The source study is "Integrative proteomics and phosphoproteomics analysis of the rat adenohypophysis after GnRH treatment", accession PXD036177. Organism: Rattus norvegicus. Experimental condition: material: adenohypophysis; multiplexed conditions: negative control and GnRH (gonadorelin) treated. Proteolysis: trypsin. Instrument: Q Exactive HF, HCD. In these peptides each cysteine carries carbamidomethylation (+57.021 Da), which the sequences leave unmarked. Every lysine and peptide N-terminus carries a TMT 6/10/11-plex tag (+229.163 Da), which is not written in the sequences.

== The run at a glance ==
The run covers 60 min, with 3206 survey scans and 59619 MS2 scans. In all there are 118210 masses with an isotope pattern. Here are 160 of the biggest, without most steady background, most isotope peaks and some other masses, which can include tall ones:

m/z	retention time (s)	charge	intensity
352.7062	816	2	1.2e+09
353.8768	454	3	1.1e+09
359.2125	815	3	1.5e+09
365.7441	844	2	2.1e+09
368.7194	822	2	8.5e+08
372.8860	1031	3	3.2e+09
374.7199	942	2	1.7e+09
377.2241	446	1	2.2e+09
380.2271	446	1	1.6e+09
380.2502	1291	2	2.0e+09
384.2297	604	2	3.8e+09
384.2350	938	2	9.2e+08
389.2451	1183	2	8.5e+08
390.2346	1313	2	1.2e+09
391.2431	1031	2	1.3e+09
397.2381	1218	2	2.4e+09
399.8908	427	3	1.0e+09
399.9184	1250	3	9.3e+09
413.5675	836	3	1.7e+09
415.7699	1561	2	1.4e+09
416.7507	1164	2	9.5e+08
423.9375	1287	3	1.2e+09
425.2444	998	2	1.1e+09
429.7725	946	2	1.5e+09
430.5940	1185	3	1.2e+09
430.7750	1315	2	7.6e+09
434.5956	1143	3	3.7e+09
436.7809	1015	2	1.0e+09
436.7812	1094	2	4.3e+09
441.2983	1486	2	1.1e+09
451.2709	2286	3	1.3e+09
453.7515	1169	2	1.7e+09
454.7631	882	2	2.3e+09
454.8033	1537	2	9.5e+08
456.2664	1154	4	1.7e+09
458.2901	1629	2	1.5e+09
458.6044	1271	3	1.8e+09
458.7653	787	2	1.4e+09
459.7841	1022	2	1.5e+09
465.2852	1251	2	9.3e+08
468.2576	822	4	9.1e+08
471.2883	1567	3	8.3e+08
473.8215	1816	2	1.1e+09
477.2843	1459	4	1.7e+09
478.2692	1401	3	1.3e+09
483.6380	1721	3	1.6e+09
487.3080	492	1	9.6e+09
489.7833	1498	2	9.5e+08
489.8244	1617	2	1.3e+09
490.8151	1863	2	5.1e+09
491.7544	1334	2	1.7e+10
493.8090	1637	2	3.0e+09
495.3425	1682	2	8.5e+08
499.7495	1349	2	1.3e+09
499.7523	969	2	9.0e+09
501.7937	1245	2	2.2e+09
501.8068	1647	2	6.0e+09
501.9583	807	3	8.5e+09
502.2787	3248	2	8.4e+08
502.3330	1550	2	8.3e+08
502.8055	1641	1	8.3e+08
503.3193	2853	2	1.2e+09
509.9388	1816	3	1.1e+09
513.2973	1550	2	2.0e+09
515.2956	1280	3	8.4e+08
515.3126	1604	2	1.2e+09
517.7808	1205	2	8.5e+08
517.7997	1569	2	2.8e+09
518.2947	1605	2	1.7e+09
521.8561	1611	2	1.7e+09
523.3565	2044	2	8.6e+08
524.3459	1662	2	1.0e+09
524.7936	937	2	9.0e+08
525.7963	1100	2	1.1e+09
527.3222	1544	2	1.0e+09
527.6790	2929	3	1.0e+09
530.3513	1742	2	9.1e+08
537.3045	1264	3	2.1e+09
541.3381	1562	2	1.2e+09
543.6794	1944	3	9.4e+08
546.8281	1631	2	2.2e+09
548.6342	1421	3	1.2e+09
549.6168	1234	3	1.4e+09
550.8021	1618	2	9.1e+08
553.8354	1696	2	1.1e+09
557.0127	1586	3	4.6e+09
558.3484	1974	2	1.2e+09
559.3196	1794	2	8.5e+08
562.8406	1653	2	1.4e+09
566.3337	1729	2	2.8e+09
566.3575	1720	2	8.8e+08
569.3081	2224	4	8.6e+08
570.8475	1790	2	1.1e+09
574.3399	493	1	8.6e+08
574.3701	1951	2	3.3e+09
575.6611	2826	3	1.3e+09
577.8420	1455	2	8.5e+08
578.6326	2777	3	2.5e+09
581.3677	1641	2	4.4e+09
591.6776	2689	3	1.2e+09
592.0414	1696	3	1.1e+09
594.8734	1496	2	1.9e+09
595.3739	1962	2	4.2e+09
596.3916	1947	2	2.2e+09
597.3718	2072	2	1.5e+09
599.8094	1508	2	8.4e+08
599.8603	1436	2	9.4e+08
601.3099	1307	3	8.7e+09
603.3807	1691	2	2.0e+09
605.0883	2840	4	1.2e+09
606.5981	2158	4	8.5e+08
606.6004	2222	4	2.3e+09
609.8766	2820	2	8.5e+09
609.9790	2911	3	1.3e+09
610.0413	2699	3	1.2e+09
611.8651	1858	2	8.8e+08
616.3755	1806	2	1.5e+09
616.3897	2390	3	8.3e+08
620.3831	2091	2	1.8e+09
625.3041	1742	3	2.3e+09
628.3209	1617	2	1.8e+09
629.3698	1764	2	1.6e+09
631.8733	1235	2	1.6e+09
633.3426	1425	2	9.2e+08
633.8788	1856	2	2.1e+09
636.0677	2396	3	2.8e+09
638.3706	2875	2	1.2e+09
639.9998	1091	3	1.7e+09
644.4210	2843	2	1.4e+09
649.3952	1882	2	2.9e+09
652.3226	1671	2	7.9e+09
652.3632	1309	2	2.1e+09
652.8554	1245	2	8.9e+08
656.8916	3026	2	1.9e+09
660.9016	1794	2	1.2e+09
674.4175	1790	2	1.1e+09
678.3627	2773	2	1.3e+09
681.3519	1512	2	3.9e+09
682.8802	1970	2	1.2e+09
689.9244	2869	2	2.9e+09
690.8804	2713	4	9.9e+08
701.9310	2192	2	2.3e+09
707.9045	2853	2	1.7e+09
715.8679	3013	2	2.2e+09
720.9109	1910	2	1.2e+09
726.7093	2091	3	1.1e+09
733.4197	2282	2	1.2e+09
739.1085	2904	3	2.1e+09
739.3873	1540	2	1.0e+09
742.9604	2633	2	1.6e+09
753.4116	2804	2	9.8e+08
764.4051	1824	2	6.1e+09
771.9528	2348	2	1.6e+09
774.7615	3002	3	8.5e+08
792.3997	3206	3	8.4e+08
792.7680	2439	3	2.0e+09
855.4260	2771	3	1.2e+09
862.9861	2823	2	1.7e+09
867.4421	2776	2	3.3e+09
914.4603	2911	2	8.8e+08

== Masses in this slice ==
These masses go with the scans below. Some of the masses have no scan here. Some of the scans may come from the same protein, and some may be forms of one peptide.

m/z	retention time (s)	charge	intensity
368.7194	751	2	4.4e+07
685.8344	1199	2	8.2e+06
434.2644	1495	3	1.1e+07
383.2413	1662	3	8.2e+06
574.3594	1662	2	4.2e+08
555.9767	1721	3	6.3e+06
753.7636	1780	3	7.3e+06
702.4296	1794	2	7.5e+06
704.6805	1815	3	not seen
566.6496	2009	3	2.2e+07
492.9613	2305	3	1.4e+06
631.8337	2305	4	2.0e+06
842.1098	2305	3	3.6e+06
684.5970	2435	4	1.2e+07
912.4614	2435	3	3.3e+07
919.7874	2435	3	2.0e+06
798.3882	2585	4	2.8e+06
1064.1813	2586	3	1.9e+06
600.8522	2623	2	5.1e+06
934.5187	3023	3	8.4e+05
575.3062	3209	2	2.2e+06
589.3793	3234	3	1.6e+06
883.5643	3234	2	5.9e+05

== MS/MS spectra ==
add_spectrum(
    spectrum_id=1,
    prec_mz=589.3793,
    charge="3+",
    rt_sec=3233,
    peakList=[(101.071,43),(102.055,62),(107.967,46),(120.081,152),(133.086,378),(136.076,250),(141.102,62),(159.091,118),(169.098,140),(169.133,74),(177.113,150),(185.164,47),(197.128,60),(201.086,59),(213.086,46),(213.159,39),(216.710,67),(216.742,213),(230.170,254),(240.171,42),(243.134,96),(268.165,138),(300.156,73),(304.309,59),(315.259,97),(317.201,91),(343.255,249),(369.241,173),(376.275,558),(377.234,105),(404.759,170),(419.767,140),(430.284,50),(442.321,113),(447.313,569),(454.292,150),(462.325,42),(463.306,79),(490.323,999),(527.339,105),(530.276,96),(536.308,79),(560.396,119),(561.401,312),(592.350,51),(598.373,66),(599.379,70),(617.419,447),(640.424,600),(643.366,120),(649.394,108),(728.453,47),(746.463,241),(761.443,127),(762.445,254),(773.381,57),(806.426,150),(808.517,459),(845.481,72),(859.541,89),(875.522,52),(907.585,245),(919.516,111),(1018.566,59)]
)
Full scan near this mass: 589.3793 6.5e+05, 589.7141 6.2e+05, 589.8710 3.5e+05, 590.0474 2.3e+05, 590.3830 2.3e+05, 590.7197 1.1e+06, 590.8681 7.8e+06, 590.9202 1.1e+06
Candidates:
  SPLLPAVLEGLAK [firm]
Assignments:
* 102.055 = imm E
* 230.170 = intact tag
* 268.165 = internal PAV
* 300.156 = internal LEG
* 317.201 = b1
* 376.275 = y1
* 430.284 = y6 2+
* 447.313 = y2
* 527.339 = b3
* 560.396 = y3
* 617.419 = y4
* 640.424 = b4
* 728.453 = y5-H2O
* 746.463 = y5
* 808.517 = b6
* 859.541 = y6
* 907.585 = b7

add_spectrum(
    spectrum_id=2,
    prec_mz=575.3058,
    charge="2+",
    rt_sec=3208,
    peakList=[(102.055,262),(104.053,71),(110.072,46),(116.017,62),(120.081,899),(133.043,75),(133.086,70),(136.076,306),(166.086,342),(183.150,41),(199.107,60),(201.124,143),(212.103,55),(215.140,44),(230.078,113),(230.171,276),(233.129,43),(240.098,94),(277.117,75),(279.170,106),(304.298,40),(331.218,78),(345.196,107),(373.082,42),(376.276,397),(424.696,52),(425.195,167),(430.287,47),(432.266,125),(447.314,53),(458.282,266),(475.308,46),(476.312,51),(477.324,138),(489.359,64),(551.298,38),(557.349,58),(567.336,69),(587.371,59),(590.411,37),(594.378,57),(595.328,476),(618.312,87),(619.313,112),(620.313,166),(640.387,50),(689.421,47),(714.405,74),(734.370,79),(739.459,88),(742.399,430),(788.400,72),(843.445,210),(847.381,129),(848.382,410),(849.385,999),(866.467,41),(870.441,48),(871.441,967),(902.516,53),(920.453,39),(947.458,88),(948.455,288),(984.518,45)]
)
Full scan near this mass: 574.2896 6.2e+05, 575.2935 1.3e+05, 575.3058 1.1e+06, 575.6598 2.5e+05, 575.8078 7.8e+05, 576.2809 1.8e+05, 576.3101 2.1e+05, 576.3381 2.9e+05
Candidates:
  TTYFEIF [firm]
Assignments:
* 102.055 = imm E
* 120.081 = imm F
* 136.076 = imm Y
* 166.086 = y1
* 230.171 = intact tag
* 279.170 = y2
* 331.218 = b1
* 432.266 = b2
* 567.336 = a3
* 595.328 = b3
* 714.405 = a4
* 742.399 = b4
* 843.445 = a5
* 871.441 = b5
* 984.518 = b6

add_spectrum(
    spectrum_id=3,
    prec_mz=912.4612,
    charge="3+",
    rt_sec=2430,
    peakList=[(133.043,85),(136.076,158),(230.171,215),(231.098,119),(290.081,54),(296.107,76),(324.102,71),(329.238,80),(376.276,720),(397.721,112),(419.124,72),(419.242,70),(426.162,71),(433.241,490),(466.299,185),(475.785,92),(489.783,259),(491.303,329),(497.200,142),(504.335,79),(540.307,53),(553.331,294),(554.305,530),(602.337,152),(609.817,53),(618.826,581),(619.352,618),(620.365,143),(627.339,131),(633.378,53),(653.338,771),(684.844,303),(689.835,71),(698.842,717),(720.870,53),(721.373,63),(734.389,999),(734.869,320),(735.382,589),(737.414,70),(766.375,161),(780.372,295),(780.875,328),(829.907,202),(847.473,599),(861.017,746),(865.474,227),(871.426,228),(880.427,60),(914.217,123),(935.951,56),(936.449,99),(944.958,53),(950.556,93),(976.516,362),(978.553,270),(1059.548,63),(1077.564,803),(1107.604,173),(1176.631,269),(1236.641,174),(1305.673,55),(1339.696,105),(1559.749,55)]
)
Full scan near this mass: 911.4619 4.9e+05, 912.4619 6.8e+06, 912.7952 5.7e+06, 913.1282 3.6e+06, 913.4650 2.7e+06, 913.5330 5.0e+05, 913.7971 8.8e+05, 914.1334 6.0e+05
Candidates:
  VHSPSGALEECYVTEIDQDK [firm]
Assignments:
* 133.043 = imm C(cam)
* 136.076 = imm Y
* 230.171 = intact tag
* 231.098 = internal TE
* 290.081 = internal EC
* 296.107 = internal CY-CO
* 324.102 = internal CY
* 329.238 = b1
* 376.276 = y1
* 397.721 = b6 2+
* 419.124 = internal EEC
* 433.241 = b7 2+
* 466.299 = b2
* 489.783 = b8 2+
* 491.303 = y2
* 553.331 = b3
* 554.305 = b9 2+
* 602.337 = y3-NH3
* 609.817 = b10-H2O 2+
* 618.826 = b10 2+
* 689.835 = b11-H2O 2+
* 698.842 = b11 2+
* 734.389 = y4
* 737.414 = b5
* 780.372 = b12 2+
* 780.875 = b12 2+ iso1
* 829.907 = b13 2+
* 847.473 = y5
* 865.474 = b7
* 871.426 = b14-H2O 2+
* 880.427 = b14 2+
* 935.951 = y13 2+
* 936.449 = y13 2+ iso1
* 944.958 = b15 2+
* 976.516 = y6
* 978.553 = b8
* 1059.548 = y7-H2O
* 1077.564 = y7
* 1107.604 = b9
* 1176.631 = y8
* 1236.641 = b10
* 1339.696 = y9
* 1559.749 = b12

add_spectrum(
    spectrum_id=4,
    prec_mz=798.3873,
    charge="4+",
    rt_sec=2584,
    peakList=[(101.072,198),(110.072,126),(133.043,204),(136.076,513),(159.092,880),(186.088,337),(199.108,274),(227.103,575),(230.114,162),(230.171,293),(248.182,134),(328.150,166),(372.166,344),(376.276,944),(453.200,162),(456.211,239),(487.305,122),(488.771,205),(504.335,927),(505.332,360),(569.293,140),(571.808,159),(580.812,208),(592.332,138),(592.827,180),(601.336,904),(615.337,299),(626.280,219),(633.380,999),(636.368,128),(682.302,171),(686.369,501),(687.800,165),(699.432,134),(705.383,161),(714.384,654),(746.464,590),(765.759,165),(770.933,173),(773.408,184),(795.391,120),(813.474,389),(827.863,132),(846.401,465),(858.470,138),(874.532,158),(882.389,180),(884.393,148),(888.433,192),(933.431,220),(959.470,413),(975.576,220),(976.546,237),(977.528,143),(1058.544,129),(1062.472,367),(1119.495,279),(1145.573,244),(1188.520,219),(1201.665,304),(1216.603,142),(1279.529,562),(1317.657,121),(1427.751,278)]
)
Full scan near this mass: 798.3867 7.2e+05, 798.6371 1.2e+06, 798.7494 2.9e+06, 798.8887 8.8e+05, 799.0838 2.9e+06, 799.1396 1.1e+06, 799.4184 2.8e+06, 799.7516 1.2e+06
Candidates:
  EQQACSEGCWGQIPEPETQLEQK [firm]
Assignments:
* 101.072 = imm Q
* 133.043 = imm C(cam)
* 159.092 = imm W
* 186.088 = internal GQ
* 199.108 = internal PE-CO
* 227.103 = internal PE
* 230.114 = internal TQ
* 230.171 = intact tag
* 328.150 = internal PET
* 372.166 = internal WGQ
* 376.276 = y1
* 453.200 = internal PEPE
* 456.211 = internal PETQ
* 487.305 = y2-NH3
* 504.335 = y2
* 569.293 = internal PETQL
* 592.332 = y8-H2O 2+
* 592.827 = y8-NH3 2+
* 601.336 = y8 2+
* 615.337 = b3
* 633.380 = y3
* 682.302 = internal PEPETQ
* 686.369 = b4
* 705.383 = y10-H2O 2+
* 714.384 = y10 2+
* 746.464 = y4
* 770.933 = y11 2+
* 846.401 = b5
* 933.431 = b6
* 975.576 = y6
* 1062.472 = b7
* 1119.495 = b8
* 1201.665 = y8
* 1279.529 = b9
* 1427.751 = y10
Likely also present: VALADNYTTASVADGLQHYR [z=3] - y6 773.408, b6 813.474, y7 888.433, y8 959.470, y9 1058.544, y10 1145.573, y11 1216.603, y12 1317.657

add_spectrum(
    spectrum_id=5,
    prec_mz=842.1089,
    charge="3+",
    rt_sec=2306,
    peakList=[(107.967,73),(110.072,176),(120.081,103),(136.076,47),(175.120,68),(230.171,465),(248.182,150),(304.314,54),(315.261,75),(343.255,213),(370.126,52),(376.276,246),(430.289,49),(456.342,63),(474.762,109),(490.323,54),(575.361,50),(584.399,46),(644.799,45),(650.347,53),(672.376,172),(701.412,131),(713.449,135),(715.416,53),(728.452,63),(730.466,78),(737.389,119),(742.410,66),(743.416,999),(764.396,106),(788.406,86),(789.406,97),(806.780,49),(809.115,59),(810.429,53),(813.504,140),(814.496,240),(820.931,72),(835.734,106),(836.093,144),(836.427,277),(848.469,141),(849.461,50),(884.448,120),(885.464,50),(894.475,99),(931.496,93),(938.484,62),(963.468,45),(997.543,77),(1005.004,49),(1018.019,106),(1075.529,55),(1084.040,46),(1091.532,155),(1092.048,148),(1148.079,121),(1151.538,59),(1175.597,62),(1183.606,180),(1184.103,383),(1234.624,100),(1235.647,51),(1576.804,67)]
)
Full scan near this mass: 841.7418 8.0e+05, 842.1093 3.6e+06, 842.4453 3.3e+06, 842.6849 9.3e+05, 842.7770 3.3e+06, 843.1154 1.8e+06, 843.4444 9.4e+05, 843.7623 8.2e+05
Candidates:
  LSSGMSRPPANAEIFSCNK [firm]
Assignments:
* 120.081 = imm F
* 230.171 = intact tag
* 315.261 = a1
* 343.255 = b1
* 376.276 = y1
* 430.289 = b2
* 474.762 = b7 2+
* 490.323 = y2
* 650.347 = y3
* 737.389 = y4
* 764.396 = b13 2+
* 820.931 = b14 2+
* 836.093 = p-H2O 3+
* 836.427 = p-NH3 3+
* 884.448 = y5
* 885.464 = b15-H2O 2+
* 894.475 = b15 2+
* 931.496 = b7-NH3
* 997.543 = y6
* 1018.019 = b17 2+
* 1091.532 = y18 2+
* 1576.804 = y12

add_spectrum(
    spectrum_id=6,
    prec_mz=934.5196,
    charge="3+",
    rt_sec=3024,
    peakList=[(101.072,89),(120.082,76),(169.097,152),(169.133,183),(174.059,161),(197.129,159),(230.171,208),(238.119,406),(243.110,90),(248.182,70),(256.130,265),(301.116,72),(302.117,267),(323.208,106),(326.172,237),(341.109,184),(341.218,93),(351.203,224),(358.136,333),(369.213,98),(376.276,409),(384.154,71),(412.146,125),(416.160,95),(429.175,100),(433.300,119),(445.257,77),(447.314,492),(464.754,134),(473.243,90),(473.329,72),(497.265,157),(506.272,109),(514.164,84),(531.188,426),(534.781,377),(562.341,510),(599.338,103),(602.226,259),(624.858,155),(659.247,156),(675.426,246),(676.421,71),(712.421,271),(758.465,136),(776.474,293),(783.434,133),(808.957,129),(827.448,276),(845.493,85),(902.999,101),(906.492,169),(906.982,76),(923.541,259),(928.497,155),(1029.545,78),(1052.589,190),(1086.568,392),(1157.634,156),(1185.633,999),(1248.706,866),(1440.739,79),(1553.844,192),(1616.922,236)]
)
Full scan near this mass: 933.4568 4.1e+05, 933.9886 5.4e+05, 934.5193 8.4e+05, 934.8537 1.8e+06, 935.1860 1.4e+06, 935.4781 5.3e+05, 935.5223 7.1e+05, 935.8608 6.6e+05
Candidates:
  ASGPGLN[+0.9840]TTGVPASLPVEFTIDAK [firm]
Assignments:
* 120.082 = imm F
* 169.097 = internal PA
* 169.133 = internal VP-CO
* 197.129 = internal VP
* 230.171 = intact tag
* 238.119 = internal PAS-H2O
* 256.130 = internal PAS
* 326.172 = internal PVE
* 369.213 = internal PASL
* 376.276 = y1
* 445.257 = b3
* 447.314 = y2
* 473.243 = internal PVEF
* 562.341 = y3
* 599.338 = b5
* 624.858 = y9 2+
* 675.426 = y4
* 712.421 = b6
* 758.465 = y5-H2O
* 776.474 = y5
* 808.957 = y13 2+
* 827.448 = b7
* 923.541 = y6
* 928.497 = b8
* 1029.545 = b9
* 1052.589 = y7
* 1086.568 = b10
* 1157.634 = a11
* 1185.633 = b11
* 1248.706 = y9
* 1553.844 = b15
* 1616.922 = y13

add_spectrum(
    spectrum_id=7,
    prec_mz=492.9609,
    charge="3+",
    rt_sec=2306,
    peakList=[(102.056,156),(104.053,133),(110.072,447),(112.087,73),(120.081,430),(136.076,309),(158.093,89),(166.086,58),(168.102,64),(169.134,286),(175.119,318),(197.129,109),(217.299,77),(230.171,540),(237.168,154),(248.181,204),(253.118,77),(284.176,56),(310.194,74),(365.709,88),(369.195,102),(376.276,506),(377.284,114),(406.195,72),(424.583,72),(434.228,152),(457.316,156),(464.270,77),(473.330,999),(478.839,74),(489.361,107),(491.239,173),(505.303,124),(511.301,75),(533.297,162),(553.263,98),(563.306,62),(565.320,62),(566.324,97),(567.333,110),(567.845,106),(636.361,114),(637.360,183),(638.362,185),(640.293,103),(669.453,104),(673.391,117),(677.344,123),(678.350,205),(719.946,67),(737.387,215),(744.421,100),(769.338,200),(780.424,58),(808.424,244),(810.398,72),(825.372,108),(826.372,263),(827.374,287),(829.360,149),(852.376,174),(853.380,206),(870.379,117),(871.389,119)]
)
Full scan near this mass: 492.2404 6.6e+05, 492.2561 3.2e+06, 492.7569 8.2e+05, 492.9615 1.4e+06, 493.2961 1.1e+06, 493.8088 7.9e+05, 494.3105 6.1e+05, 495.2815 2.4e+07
Candidates:
  GM[+15.9949]VFGAPVPK [firm]
Assignments:
* 104.053 = imm M
* 120.081 = imm F
* 230.171 = intact tag
* 237.168 = y2 2+
* 376.276 = y1
* 434.228 = b2
* 473.330 = y2
* 505.303 = a3
* 533.297 = b3
* 669.453 = y4
* 673.391 = b5-CH4SO
* 737.387 = b5
* 744.421 = b6-CH4SO
* 780.424 = a6
* 808.424 = b6

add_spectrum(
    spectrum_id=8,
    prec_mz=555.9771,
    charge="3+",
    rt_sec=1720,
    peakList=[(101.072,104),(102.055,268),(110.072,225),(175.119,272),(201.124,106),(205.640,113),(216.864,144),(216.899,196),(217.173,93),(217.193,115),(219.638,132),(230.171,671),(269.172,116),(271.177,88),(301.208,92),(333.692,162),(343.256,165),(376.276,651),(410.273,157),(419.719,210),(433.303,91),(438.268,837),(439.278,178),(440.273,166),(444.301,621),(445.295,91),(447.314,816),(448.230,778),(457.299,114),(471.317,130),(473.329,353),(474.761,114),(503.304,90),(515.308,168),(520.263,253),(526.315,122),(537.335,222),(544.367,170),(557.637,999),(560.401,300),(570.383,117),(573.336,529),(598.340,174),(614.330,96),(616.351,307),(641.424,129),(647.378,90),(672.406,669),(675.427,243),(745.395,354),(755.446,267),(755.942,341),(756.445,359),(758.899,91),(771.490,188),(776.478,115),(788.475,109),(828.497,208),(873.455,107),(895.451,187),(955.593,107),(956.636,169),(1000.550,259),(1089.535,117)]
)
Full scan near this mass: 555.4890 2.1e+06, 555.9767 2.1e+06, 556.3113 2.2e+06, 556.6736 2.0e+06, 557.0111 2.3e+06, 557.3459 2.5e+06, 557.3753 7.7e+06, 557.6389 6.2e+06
Candidates:
  AHVEGDGVVEGVIR [firm]
Assignments:
* 102.055 = imm E
* 110.072 = imm H
* 175.119 = y1
* 219.638 = b2 2+
* 230.171 = intact tag
* 269.172 = b3 2+
* 271.177 = y2-NH3
* 301.208 = b1
* 333.692 = b4 2+
* 410.273 = a2
* 419.719 = b6 2+
* 438.268 = b2
* 448.230 = b7 2+
* 537.335 = b3
* 573.336 = y5
* 672.406 = y6
* 828.497 = y8
* 895.451 = b7
* 1000.550 = y10

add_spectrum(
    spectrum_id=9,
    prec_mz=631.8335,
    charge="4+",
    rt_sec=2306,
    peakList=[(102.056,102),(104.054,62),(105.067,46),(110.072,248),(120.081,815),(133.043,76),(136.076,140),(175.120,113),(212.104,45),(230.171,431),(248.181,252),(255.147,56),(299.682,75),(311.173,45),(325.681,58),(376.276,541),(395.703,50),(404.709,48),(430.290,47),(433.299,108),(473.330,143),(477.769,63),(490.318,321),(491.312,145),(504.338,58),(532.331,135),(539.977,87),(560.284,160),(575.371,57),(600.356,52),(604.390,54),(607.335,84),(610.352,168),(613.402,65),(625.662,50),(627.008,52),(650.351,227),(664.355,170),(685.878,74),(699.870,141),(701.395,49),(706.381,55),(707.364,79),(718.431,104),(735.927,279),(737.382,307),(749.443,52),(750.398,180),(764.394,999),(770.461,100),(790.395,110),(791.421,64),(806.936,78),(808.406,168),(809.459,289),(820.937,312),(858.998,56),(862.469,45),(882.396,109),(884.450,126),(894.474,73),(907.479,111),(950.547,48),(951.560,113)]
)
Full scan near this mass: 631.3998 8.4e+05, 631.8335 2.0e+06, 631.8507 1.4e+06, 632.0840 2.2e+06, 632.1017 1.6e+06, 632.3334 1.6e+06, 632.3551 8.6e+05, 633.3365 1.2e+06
Same neutral mass as scan 5, in a different charge state and at about the same time. The peaks in common include scan 5's b13 2+, b14 2+, b15 2+, y1, y2, y3, y4 and y5.
Candidates:
  LSSGMSRPPANAEIFSCNK [firm]
Assignments:
* 102.056 = imm E
* 104.054 = imm M
* 120.081 = imm F
* 133.043 = imm C(cam)
* 230.171 = intact tag
* 325.681 = y3 2+
* 376.276 = y1
* 430.290 = b2
* 490.318 = y2
* 607.335 = b10 2+
* 650.351 = y3
* 664.355 = b11 2+
* 699.870 = b12 2+
* 737.382 = y4
* 764.394 = b13 2+
* 820.937 = b14 2+
* 884.450 = y5
* 894.474 = b15 2+

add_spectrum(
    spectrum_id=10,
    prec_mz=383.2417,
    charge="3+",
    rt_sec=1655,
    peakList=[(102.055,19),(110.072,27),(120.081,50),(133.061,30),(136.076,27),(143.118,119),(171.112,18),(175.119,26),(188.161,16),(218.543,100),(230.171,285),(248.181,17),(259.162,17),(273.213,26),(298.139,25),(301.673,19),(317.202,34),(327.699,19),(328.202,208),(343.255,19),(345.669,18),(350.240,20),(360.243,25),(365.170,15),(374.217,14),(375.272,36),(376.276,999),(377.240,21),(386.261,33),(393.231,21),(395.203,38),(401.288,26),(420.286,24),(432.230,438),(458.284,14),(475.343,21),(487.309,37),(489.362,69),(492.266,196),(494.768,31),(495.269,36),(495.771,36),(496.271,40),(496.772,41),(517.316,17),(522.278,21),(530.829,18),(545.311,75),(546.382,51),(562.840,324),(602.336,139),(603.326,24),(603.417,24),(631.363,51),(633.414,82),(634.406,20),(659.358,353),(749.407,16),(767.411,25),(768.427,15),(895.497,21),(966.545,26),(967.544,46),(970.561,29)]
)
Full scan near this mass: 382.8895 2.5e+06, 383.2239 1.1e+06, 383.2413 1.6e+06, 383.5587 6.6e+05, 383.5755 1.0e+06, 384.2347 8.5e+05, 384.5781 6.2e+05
Candidates:
  SDLGGIK [firm]
Assignments:
* 143.118 = internal LG-CO
* 171.112 = internal LG
* 230.171 = intact tag
* 317.202 = b1
* 376.276 = y1
* 377.240 = p-H2O 3+
* 432.230 = b2
* 489.362 = y2
* 517.316 = a3
* 545.311 = b3
* 546.382 = y3
* 602.336 = b4
* 631.363 = a5
* 659.358 = b5

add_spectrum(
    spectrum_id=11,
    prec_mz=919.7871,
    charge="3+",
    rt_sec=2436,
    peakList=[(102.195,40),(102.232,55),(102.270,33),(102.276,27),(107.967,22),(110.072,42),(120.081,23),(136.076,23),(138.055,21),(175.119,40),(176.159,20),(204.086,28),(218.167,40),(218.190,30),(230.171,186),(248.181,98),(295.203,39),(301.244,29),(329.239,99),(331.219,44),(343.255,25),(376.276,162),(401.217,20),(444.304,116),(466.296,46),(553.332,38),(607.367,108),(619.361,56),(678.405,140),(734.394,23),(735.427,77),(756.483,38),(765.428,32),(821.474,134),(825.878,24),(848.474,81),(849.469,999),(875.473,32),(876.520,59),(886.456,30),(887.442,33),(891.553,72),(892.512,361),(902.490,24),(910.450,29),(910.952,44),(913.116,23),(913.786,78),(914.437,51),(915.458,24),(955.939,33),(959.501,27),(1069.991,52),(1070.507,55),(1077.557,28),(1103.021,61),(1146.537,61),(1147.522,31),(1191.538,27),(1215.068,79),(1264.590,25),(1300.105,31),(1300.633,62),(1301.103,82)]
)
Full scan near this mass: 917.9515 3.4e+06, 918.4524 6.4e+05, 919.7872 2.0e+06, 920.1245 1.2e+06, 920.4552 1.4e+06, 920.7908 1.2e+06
Candidates:
  VHSPSGALEECYVTEIDQDK with a sodium ion in place of a proton (+21.982 Da) (unlocalised) [tentative]
Assignments:
* 110.072 = imm H
* 136.076 = imm Y
* 230.171 = intact tag
* 301.244 = a1
* 329.239 = b1
* 376.276 = y1
* 466.296 = b2
* 553.332 = b3
* 619.361 = y3
* 734.394 = y4
* 825.878 = y11 2+
* 913.786 = p-H2O 3+
* 955.939 = b15 2+
* 959.501 = y6-NH3
* 1069.991 = b17 2+
* 1077.557 = y7
* 1103.021 = y17 2+
* 1146.537 = y18 2+
* 1191.538 = b19 2+
* 1215.068 = y19 2+

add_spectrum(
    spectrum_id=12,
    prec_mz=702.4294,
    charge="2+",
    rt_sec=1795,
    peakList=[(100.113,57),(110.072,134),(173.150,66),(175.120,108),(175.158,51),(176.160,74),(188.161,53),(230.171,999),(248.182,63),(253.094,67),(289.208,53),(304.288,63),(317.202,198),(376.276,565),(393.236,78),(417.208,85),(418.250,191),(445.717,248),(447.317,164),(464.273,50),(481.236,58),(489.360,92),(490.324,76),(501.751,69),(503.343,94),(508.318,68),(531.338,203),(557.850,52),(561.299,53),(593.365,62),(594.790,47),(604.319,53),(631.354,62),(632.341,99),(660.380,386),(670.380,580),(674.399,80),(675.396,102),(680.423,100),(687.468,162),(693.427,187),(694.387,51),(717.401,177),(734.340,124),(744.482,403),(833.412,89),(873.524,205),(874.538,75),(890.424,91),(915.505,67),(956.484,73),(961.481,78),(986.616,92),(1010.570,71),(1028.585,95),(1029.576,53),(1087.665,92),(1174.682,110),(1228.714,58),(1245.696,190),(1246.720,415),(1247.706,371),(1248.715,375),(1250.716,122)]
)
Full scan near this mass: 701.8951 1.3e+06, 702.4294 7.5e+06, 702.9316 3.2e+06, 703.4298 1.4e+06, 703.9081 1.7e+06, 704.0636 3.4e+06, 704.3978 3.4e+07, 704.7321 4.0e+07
Candidates:
  STIEGPTIK [firm]
Assignments:
* 230.171 = intact tag
* 289.208 = a1
* 317.202 = b1
* 376.276 = y1
* 418.250 = b2
* 489.360 = y2
* 503.343 = a3
* 531.338 = b3
* 660.380 = b4
* 687.468 = y4
* 693.427 = p-H2O 2+
* 717.401 = b5
* 744.482 = y5
* 873.524 = y6
* 915.505 = b7
* 986.616 = y7
* 1010.570 = b8-H2O
* 1028.585 = b8
* 1087.665 = y8

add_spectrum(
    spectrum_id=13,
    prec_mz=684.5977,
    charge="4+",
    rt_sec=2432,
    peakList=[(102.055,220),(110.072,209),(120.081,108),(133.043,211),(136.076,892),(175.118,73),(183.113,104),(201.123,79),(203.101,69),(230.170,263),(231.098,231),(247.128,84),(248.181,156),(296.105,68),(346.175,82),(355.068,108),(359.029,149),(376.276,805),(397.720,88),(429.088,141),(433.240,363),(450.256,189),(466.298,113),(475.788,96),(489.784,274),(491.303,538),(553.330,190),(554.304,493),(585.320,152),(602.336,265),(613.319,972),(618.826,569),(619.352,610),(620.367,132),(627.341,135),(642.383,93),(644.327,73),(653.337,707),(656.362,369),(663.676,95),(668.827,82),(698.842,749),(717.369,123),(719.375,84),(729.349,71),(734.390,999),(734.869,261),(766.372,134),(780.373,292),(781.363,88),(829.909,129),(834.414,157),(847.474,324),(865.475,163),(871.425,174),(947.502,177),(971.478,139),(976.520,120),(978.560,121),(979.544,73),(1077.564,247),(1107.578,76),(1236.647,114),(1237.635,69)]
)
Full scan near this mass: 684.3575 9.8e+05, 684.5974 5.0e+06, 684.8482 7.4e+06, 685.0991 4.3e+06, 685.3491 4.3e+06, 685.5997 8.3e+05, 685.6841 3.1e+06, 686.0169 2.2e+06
Same neutral mass as scan 3, at another charge and at about the same time. Shared peaks include that scan's b12 2+, b13 2+, y1, y2, y4, y5, y6 and y7.
Candidates:
  VHSPSGALEECYVTEIDQDK [firm]
Assignments:
* 102.055 = imm E
* 110.072 = imm H
* 133.043 = imm C(cam)
* 136.076 = imm Y
* 183.113 = internal VT-H2O
* 201.123 = internal VT
* 203.101 = internal TE-CO
* 230.170 = intact tag
* 231.098 = internal TE
* 376.276 = y1
* 397.720 = b6 2+
* 433.240 = b7 2+
* 466.298 = b2
* 489.784 = b8 2+
* 491.303 = y2
* 553.330 = b3
* 554.304 = b9 2+
* 602.336 = y3-NH3
* 618.826 = b10 2+
* 698.842 = b11 2+
* 717.369 = y4-NH3
* 734.390 = y4
* 780.373 = b12 2+
* 829.909 = b13 2+
* 847.474 = y5
* 865.475 = b7
* 871.425 = b14-H2O 2+
* 971.478 = y14 2+
* 976.520 = y6
* 978.560 = b8
* 1077.564 = y7
* 1236.647 = b10

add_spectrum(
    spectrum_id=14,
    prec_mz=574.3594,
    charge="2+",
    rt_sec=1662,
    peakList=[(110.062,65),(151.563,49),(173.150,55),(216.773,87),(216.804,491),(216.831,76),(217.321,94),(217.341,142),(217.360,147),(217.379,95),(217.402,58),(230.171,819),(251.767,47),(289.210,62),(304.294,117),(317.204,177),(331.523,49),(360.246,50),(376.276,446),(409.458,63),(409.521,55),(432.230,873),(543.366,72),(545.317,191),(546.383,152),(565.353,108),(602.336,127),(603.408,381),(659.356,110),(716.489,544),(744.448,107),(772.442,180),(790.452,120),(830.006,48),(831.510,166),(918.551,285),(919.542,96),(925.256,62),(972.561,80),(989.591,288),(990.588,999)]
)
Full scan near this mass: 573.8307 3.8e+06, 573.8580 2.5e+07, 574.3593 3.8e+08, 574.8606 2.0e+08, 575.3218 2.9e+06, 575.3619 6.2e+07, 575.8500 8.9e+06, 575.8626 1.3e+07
The same neutral mass as scan 10, in a different charge state and at about the same time. Shared peaks include that scan's b1, b2, b3, b4, b5, y1 and y3.
Candidates:
  SDLGGIK [firm]
Assignments:
* 230.171 = intact tag
* 289.210 = a1
* 317.204 = b1
* 376.276 = y1
* 432.230 = b2
* 545.317 = b3
* 546.383 = y3
* 565.353 = p-H2O 2+
* 602.336 = b4
* 603.408 = y4
* 659.356 = b5
* 716.489 = y5
* 744.448 = a6
* 772.442 = b6
* 831.510 = y6

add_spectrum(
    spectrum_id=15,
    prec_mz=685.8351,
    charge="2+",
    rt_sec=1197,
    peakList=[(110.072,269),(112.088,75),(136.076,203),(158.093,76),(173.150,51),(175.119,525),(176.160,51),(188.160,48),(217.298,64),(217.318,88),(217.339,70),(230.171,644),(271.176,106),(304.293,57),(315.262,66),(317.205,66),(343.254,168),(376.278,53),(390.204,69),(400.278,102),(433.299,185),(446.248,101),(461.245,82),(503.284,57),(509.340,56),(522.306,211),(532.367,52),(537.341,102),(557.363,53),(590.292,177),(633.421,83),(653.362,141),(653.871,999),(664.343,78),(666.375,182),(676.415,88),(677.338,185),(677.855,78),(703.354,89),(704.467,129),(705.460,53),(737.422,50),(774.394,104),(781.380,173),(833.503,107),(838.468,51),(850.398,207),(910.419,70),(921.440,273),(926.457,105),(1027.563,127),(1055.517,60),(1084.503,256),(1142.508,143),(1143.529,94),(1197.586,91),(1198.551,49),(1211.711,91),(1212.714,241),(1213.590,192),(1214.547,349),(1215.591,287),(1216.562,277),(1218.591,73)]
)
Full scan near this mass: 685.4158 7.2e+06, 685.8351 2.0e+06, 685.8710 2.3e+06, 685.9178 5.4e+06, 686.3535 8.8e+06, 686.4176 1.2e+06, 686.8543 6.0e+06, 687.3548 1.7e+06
Candidates:
  CIYDETQGR [firm]
Assignments:
* 112.088 = imm R-NH3
* 136.076 = imm Y
* 158.093 = y1-NH3
* 175.119 = y1
* 230.171 = intact tag
* 390.204 = b1
* 461.245 = y4
* 503.284 = b2
* 590.292 = y5
* 781.380 = b4
* 910.419 = b5
Likely also present: SESSTEAYIR [z=2] - b2 446.248, y4 522.306, b6 850.398, b7 921.440, y8 926.457, b8 1084.503, b9 1197.586

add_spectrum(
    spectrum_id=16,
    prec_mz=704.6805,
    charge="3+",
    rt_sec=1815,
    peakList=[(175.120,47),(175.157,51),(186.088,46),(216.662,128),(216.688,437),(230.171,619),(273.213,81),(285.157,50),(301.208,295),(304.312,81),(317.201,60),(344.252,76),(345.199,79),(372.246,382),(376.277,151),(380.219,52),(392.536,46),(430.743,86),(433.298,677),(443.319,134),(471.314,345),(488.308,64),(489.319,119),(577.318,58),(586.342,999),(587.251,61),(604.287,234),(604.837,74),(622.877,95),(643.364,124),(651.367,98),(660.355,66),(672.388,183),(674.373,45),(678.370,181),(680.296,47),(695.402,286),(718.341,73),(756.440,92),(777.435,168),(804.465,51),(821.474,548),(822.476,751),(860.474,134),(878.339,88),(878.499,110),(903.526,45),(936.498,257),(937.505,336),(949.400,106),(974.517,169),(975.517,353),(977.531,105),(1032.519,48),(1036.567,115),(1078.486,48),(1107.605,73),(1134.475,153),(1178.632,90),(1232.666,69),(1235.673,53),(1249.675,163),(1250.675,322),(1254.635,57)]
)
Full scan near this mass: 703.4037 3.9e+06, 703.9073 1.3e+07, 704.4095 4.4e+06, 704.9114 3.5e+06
Candidates:
  SPYTVTVGQACNPTACR with an M+1 precursor [good]
Assignments:
* 175.120 = y1
* 230.171 = intact tag
* 317.201 = b1
* 577.318 = b3
* 587.251 = y5-NH3
* 604.287 = y5
* 660.355 = b4-H2O
* 678.370 = b4
* 718.341 = y6
* 777.435 = b5
* 860.474 = b6-H2O
* 878.499 = b6
* 949.400 = y8
* 977.531 = b7
* 1134.475 = y10

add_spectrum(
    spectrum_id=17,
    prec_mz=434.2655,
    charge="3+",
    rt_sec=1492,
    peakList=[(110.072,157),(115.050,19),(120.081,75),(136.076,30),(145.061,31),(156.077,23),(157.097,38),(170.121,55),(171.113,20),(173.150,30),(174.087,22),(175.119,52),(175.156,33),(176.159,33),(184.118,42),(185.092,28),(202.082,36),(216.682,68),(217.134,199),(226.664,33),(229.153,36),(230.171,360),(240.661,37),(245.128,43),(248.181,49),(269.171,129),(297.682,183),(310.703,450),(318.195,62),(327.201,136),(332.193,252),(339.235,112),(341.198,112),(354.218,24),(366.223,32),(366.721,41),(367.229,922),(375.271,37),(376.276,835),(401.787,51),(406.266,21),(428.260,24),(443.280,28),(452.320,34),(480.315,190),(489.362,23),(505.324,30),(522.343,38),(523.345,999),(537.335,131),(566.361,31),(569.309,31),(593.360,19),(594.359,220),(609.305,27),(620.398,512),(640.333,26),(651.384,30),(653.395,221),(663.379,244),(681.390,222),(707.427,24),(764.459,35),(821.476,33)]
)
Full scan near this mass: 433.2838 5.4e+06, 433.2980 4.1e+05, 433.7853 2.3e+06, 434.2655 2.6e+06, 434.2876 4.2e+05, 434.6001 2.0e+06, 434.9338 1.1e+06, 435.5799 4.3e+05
Candidates:
  HIGGSPFK [firm]
Assignments:
* 110.072 = imm H
* 115.050 = internal GG
* 120.081 = imm F
* 145.061 = internal GS
* 157.097 = internal SP-CO
* 171.113 = internal IG
* 184.118 = b1 2+
* 185.092 = internal SP
* 202.082 = internal GGS
* 217.134 = internal PF-CO
* 230.171 = intact tag
* 240.661 = b2 2+
* 245.128 = internal PF
* 269.171 = b3 2+
* 297.682 = b4 2+
* 310.703 = y3 2+
* 332.193 = b5-H2O 2+
* 339.235 = a1
* 341.198 = b5 2+
* 354.218 = y4 2+
* 367.229 = b1
* 376.276 = y1
* 428.260 = p-H2O 3+
* 452.320 = a2
* 480.315 = b2
* 523.345 = y2
* 537.335 = b3
* 566.361 = a4
* 594.359 = b4
* 620.398 = y3
* 653.395 = a5
* 663.379 = b5-H2O
* 681.390 = b5
* 707.427 = y4
* 764.459 = y5
* 821.476 = y6

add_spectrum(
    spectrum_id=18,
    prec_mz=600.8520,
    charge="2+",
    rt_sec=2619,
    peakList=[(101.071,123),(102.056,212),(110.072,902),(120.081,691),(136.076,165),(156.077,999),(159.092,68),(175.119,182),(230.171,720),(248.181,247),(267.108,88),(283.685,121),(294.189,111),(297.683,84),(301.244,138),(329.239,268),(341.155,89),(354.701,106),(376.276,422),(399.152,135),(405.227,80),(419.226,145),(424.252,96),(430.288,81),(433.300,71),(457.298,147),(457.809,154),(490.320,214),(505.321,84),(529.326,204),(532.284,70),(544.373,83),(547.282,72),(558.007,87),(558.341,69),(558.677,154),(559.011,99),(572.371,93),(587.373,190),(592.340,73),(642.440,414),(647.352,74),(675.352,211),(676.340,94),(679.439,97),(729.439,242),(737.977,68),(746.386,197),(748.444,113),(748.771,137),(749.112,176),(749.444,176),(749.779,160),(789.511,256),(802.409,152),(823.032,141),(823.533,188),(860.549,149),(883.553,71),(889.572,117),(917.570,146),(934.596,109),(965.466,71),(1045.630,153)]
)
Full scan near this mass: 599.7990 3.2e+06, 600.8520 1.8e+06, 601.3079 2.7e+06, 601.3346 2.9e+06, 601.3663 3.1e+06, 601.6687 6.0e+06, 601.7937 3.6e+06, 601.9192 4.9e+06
Candidates:
  VTVLFAGQH [firm]
Assignments:
* 101.071 = imm Q
* 110.072 = imm H
* 120.081 = imm F
* 156.077 = y1
* 230.171 = intact tag
* 267.108 = y2-NH3
* 301.244 = a1
* 329.239 = b1
* 341.155 = y3
* 430.288 = b2
* 592.340 = p-NH3 2+
* 642.440 = b4
* 789.511 = b5
* 860.549 = b6
* 889.572 = a7
* 917.570 = b7
* 1045.630 = b8

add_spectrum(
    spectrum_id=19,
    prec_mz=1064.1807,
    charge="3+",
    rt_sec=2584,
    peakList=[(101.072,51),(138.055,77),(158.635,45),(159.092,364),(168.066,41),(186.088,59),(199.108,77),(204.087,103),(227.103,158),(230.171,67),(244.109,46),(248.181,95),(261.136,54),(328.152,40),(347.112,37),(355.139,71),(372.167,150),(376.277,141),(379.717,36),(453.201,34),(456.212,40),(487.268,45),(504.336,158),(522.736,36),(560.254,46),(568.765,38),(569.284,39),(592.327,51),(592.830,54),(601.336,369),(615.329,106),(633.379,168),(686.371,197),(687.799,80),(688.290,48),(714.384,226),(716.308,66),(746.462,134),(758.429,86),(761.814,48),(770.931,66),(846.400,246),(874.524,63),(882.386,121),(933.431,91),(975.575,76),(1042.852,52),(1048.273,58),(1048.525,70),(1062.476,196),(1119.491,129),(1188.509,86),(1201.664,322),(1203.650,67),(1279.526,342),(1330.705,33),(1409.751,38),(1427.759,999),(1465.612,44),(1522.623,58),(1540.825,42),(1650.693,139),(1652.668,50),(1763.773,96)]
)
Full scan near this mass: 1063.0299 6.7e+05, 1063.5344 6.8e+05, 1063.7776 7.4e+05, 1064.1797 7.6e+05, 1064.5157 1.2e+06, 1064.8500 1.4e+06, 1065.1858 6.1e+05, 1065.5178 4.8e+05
The same neutral mass as scan 4, in a different charge state and at about the same time. Recurring here: that scan's y3, y4, y6, y8, y8 2+, y10, y10 2+ and y11 2+.
Candidates:
  EQQACSEGCWGQIPEPETQLEQK [firm]
Assignments:
* 101.072 = imm Q
* 159.092 = imm W
* 186.088 = internal GQ
* 199.108 = internal PE-CO
* 227.103 = internal PE
* 230.171 = intact tag
* 244.109 = internal WG
* 328.152 = internal PET
* 372.167 = internal WGQ
* 376.277 = y1
* 453.201 = internal PEPE
* 456.212 = internal PETQ
* 487.268 = b2
* 504.336 = y2
* 592.327 = y8-H2O 2+
* 592.830 = y8-NH3 2+
* 601.336 = y8 2+
* 615.329 = b3
* 633.379 = y3
* 686.371 = b4
* 714.384 = y10 2+
* 746.462 = y4
* 770.931 = y11 2+
* 846.400 = b5
* 874.524 = y5
* 933.431 = b6
* 975.575 = y6
* 1062.476 = b7
* 1119.491 = b8
* 1201.664 = y8
* 1279.526 = b9
* 1330.705 = y9
* 1409.751 = y10-H2O
* 1427.759 = y10
* 1465.612 = b10
* 1522.623 = b11
* 1650.693 = b12
* 1763.773 = b13

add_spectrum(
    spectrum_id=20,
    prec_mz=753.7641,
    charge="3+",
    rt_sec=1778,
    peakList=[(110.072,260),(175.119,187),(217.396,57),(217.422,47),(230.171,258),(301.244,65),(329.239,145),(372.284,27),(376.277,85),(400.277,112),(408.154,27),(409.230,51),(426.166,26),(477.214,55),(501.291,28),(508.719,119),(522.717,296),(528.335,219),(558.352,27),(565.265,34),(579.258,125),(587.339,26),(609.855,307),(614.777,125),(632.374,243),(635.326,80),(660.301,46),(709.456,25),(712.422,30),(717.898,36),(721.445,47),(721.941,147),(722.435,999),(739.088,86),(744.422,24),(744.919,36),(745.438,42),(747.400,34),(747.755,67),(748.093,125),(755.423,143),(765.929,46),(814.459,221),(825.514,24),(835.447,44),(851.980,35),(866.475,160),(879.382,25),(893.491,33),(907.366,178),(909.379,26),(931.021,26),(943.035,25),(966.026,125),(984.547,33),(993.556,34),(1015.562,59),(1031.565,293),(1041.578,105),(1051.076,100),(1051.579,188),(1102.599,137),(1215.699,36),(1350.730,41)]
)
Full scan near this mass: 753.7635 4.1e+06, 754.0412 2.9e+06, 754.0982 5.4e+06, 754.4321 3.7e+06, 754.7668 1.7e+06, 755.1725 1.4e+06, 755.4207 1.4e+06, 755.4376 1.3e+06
Candidates:
  VAQPSITDNKDGTVTVR [firm]
Assignments:
* 175.119 = y1
* 230.171 = intact tag
* 301.244 = a1
* 329.239 = b1
* 372.284 = a2
* 400.277 = b2
* 528.335 = b3
* 587.339 = internal DNK
* 609.855 = y9 2+
* 632.374 = y6
* 712.422 = b5
* 717.898 = y11 2+
* 747.400 = y7
* 747.755 = p-H2O 3+
* 748.093 = p-NH3 3+
* 765.929 = y12-NH3 2+
* 814.459 = b11 2+
* 825.514 = b6
* 866.475 = y14 2+
* 893.491 = b13 2+
* 943.035 = b14 2+
* 966.026 = y16 2+
* 984.547 = b15-H2O 2+
* 993.556 = b15 2+
* 1041.578 = b8
Likely also present: AEDDSCHLAPVSIPEPHR [z=3] - y3 409.230, y5 635.326, b4 660.301, y7 835.447, b6 907.366, y9 1031.565, y10 1102.599

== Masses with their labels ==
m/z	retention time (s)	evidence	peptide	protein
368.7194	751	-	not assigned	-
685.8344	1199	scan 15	CIYDETQGR	Smchd1
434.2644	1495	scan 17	HIGGSPFK	Flna
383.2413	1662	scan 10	SDLGGIK	Ctsd
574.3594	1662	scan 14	SDLGGIK	Ctsd
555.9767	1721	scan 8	AHVEGDGVVEGVIR	Smchd1
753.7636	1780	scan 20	VAQPSITDNKDGTVTVR	Flna
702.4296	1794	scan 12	STIEGPTIK	Smchd1
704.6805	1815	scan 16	SPYTVTVGQACNPTACR with an M+1 precursor	Flna
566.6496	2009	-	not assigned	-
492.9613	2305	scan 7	GM[+15.9949]VFGAPVPK	Smchd1
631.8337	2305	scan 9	LSSGMSRPPANAEIFSCNK	Smchd1
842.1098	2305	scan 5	LSSGMSRPPANAEIFSCNK	Smchd1
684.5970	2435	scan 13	VHSPSGALEECYVTEIDQDK	Flna
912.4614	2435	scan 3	VHSPSGALEECYVTEIDQDK	Flna
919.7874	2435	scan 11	VHSPSGALEECYVTEIDQDK with a sodium ion in place of a proton (+21.982 Da); the site is not settled (only a guess)	Flna, if the peptide is right
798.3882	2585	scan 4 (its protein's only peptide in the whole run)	EQQACSEGCWGQIPEPETQLEQK	Tmem59l (rests on one peptide)
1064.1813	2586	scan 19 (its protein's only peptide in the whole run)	EQQACSEGCWGQIPEPETQLEQK	Tmem59l (rests on one peptide)
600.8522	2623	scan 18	VTVLFAGQH	Flna
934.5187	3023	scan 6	ASGPGLN[+0.9840]TTGVPASLPVEFTIDAK	Flna
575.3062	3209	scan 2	TTYFEIF	Flna
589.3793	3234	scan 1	SPLLPAVLEGLAK	Noc3l
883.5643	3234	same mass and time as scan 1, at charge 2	SPLLPAVLEGLAK	Noc3l

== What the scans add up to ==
- Scans 2, 3, 6, 13, 16, 17, 18 and 20: 7 peptides of Filamin A (Flna, A0A8I5ZV49). These scans cover residues 356-364, 401-407, 468-484, 1550-1573, 1815-1831, 2368-2387 and 2506-2513 of its 2647 residues. Scan 11 may belong here too.
- Scans 5, 7, 8, 9, 12 and 15: 5 peptides of Structural maintenance of chromosomes flexible hinge domain containing 1 (Smchd1, A0A8I6GAU4). These scans cover residues 501-514, 1436-1444, 1503-1521, 1848-1856 and 1974-1983 of its 2092 residues.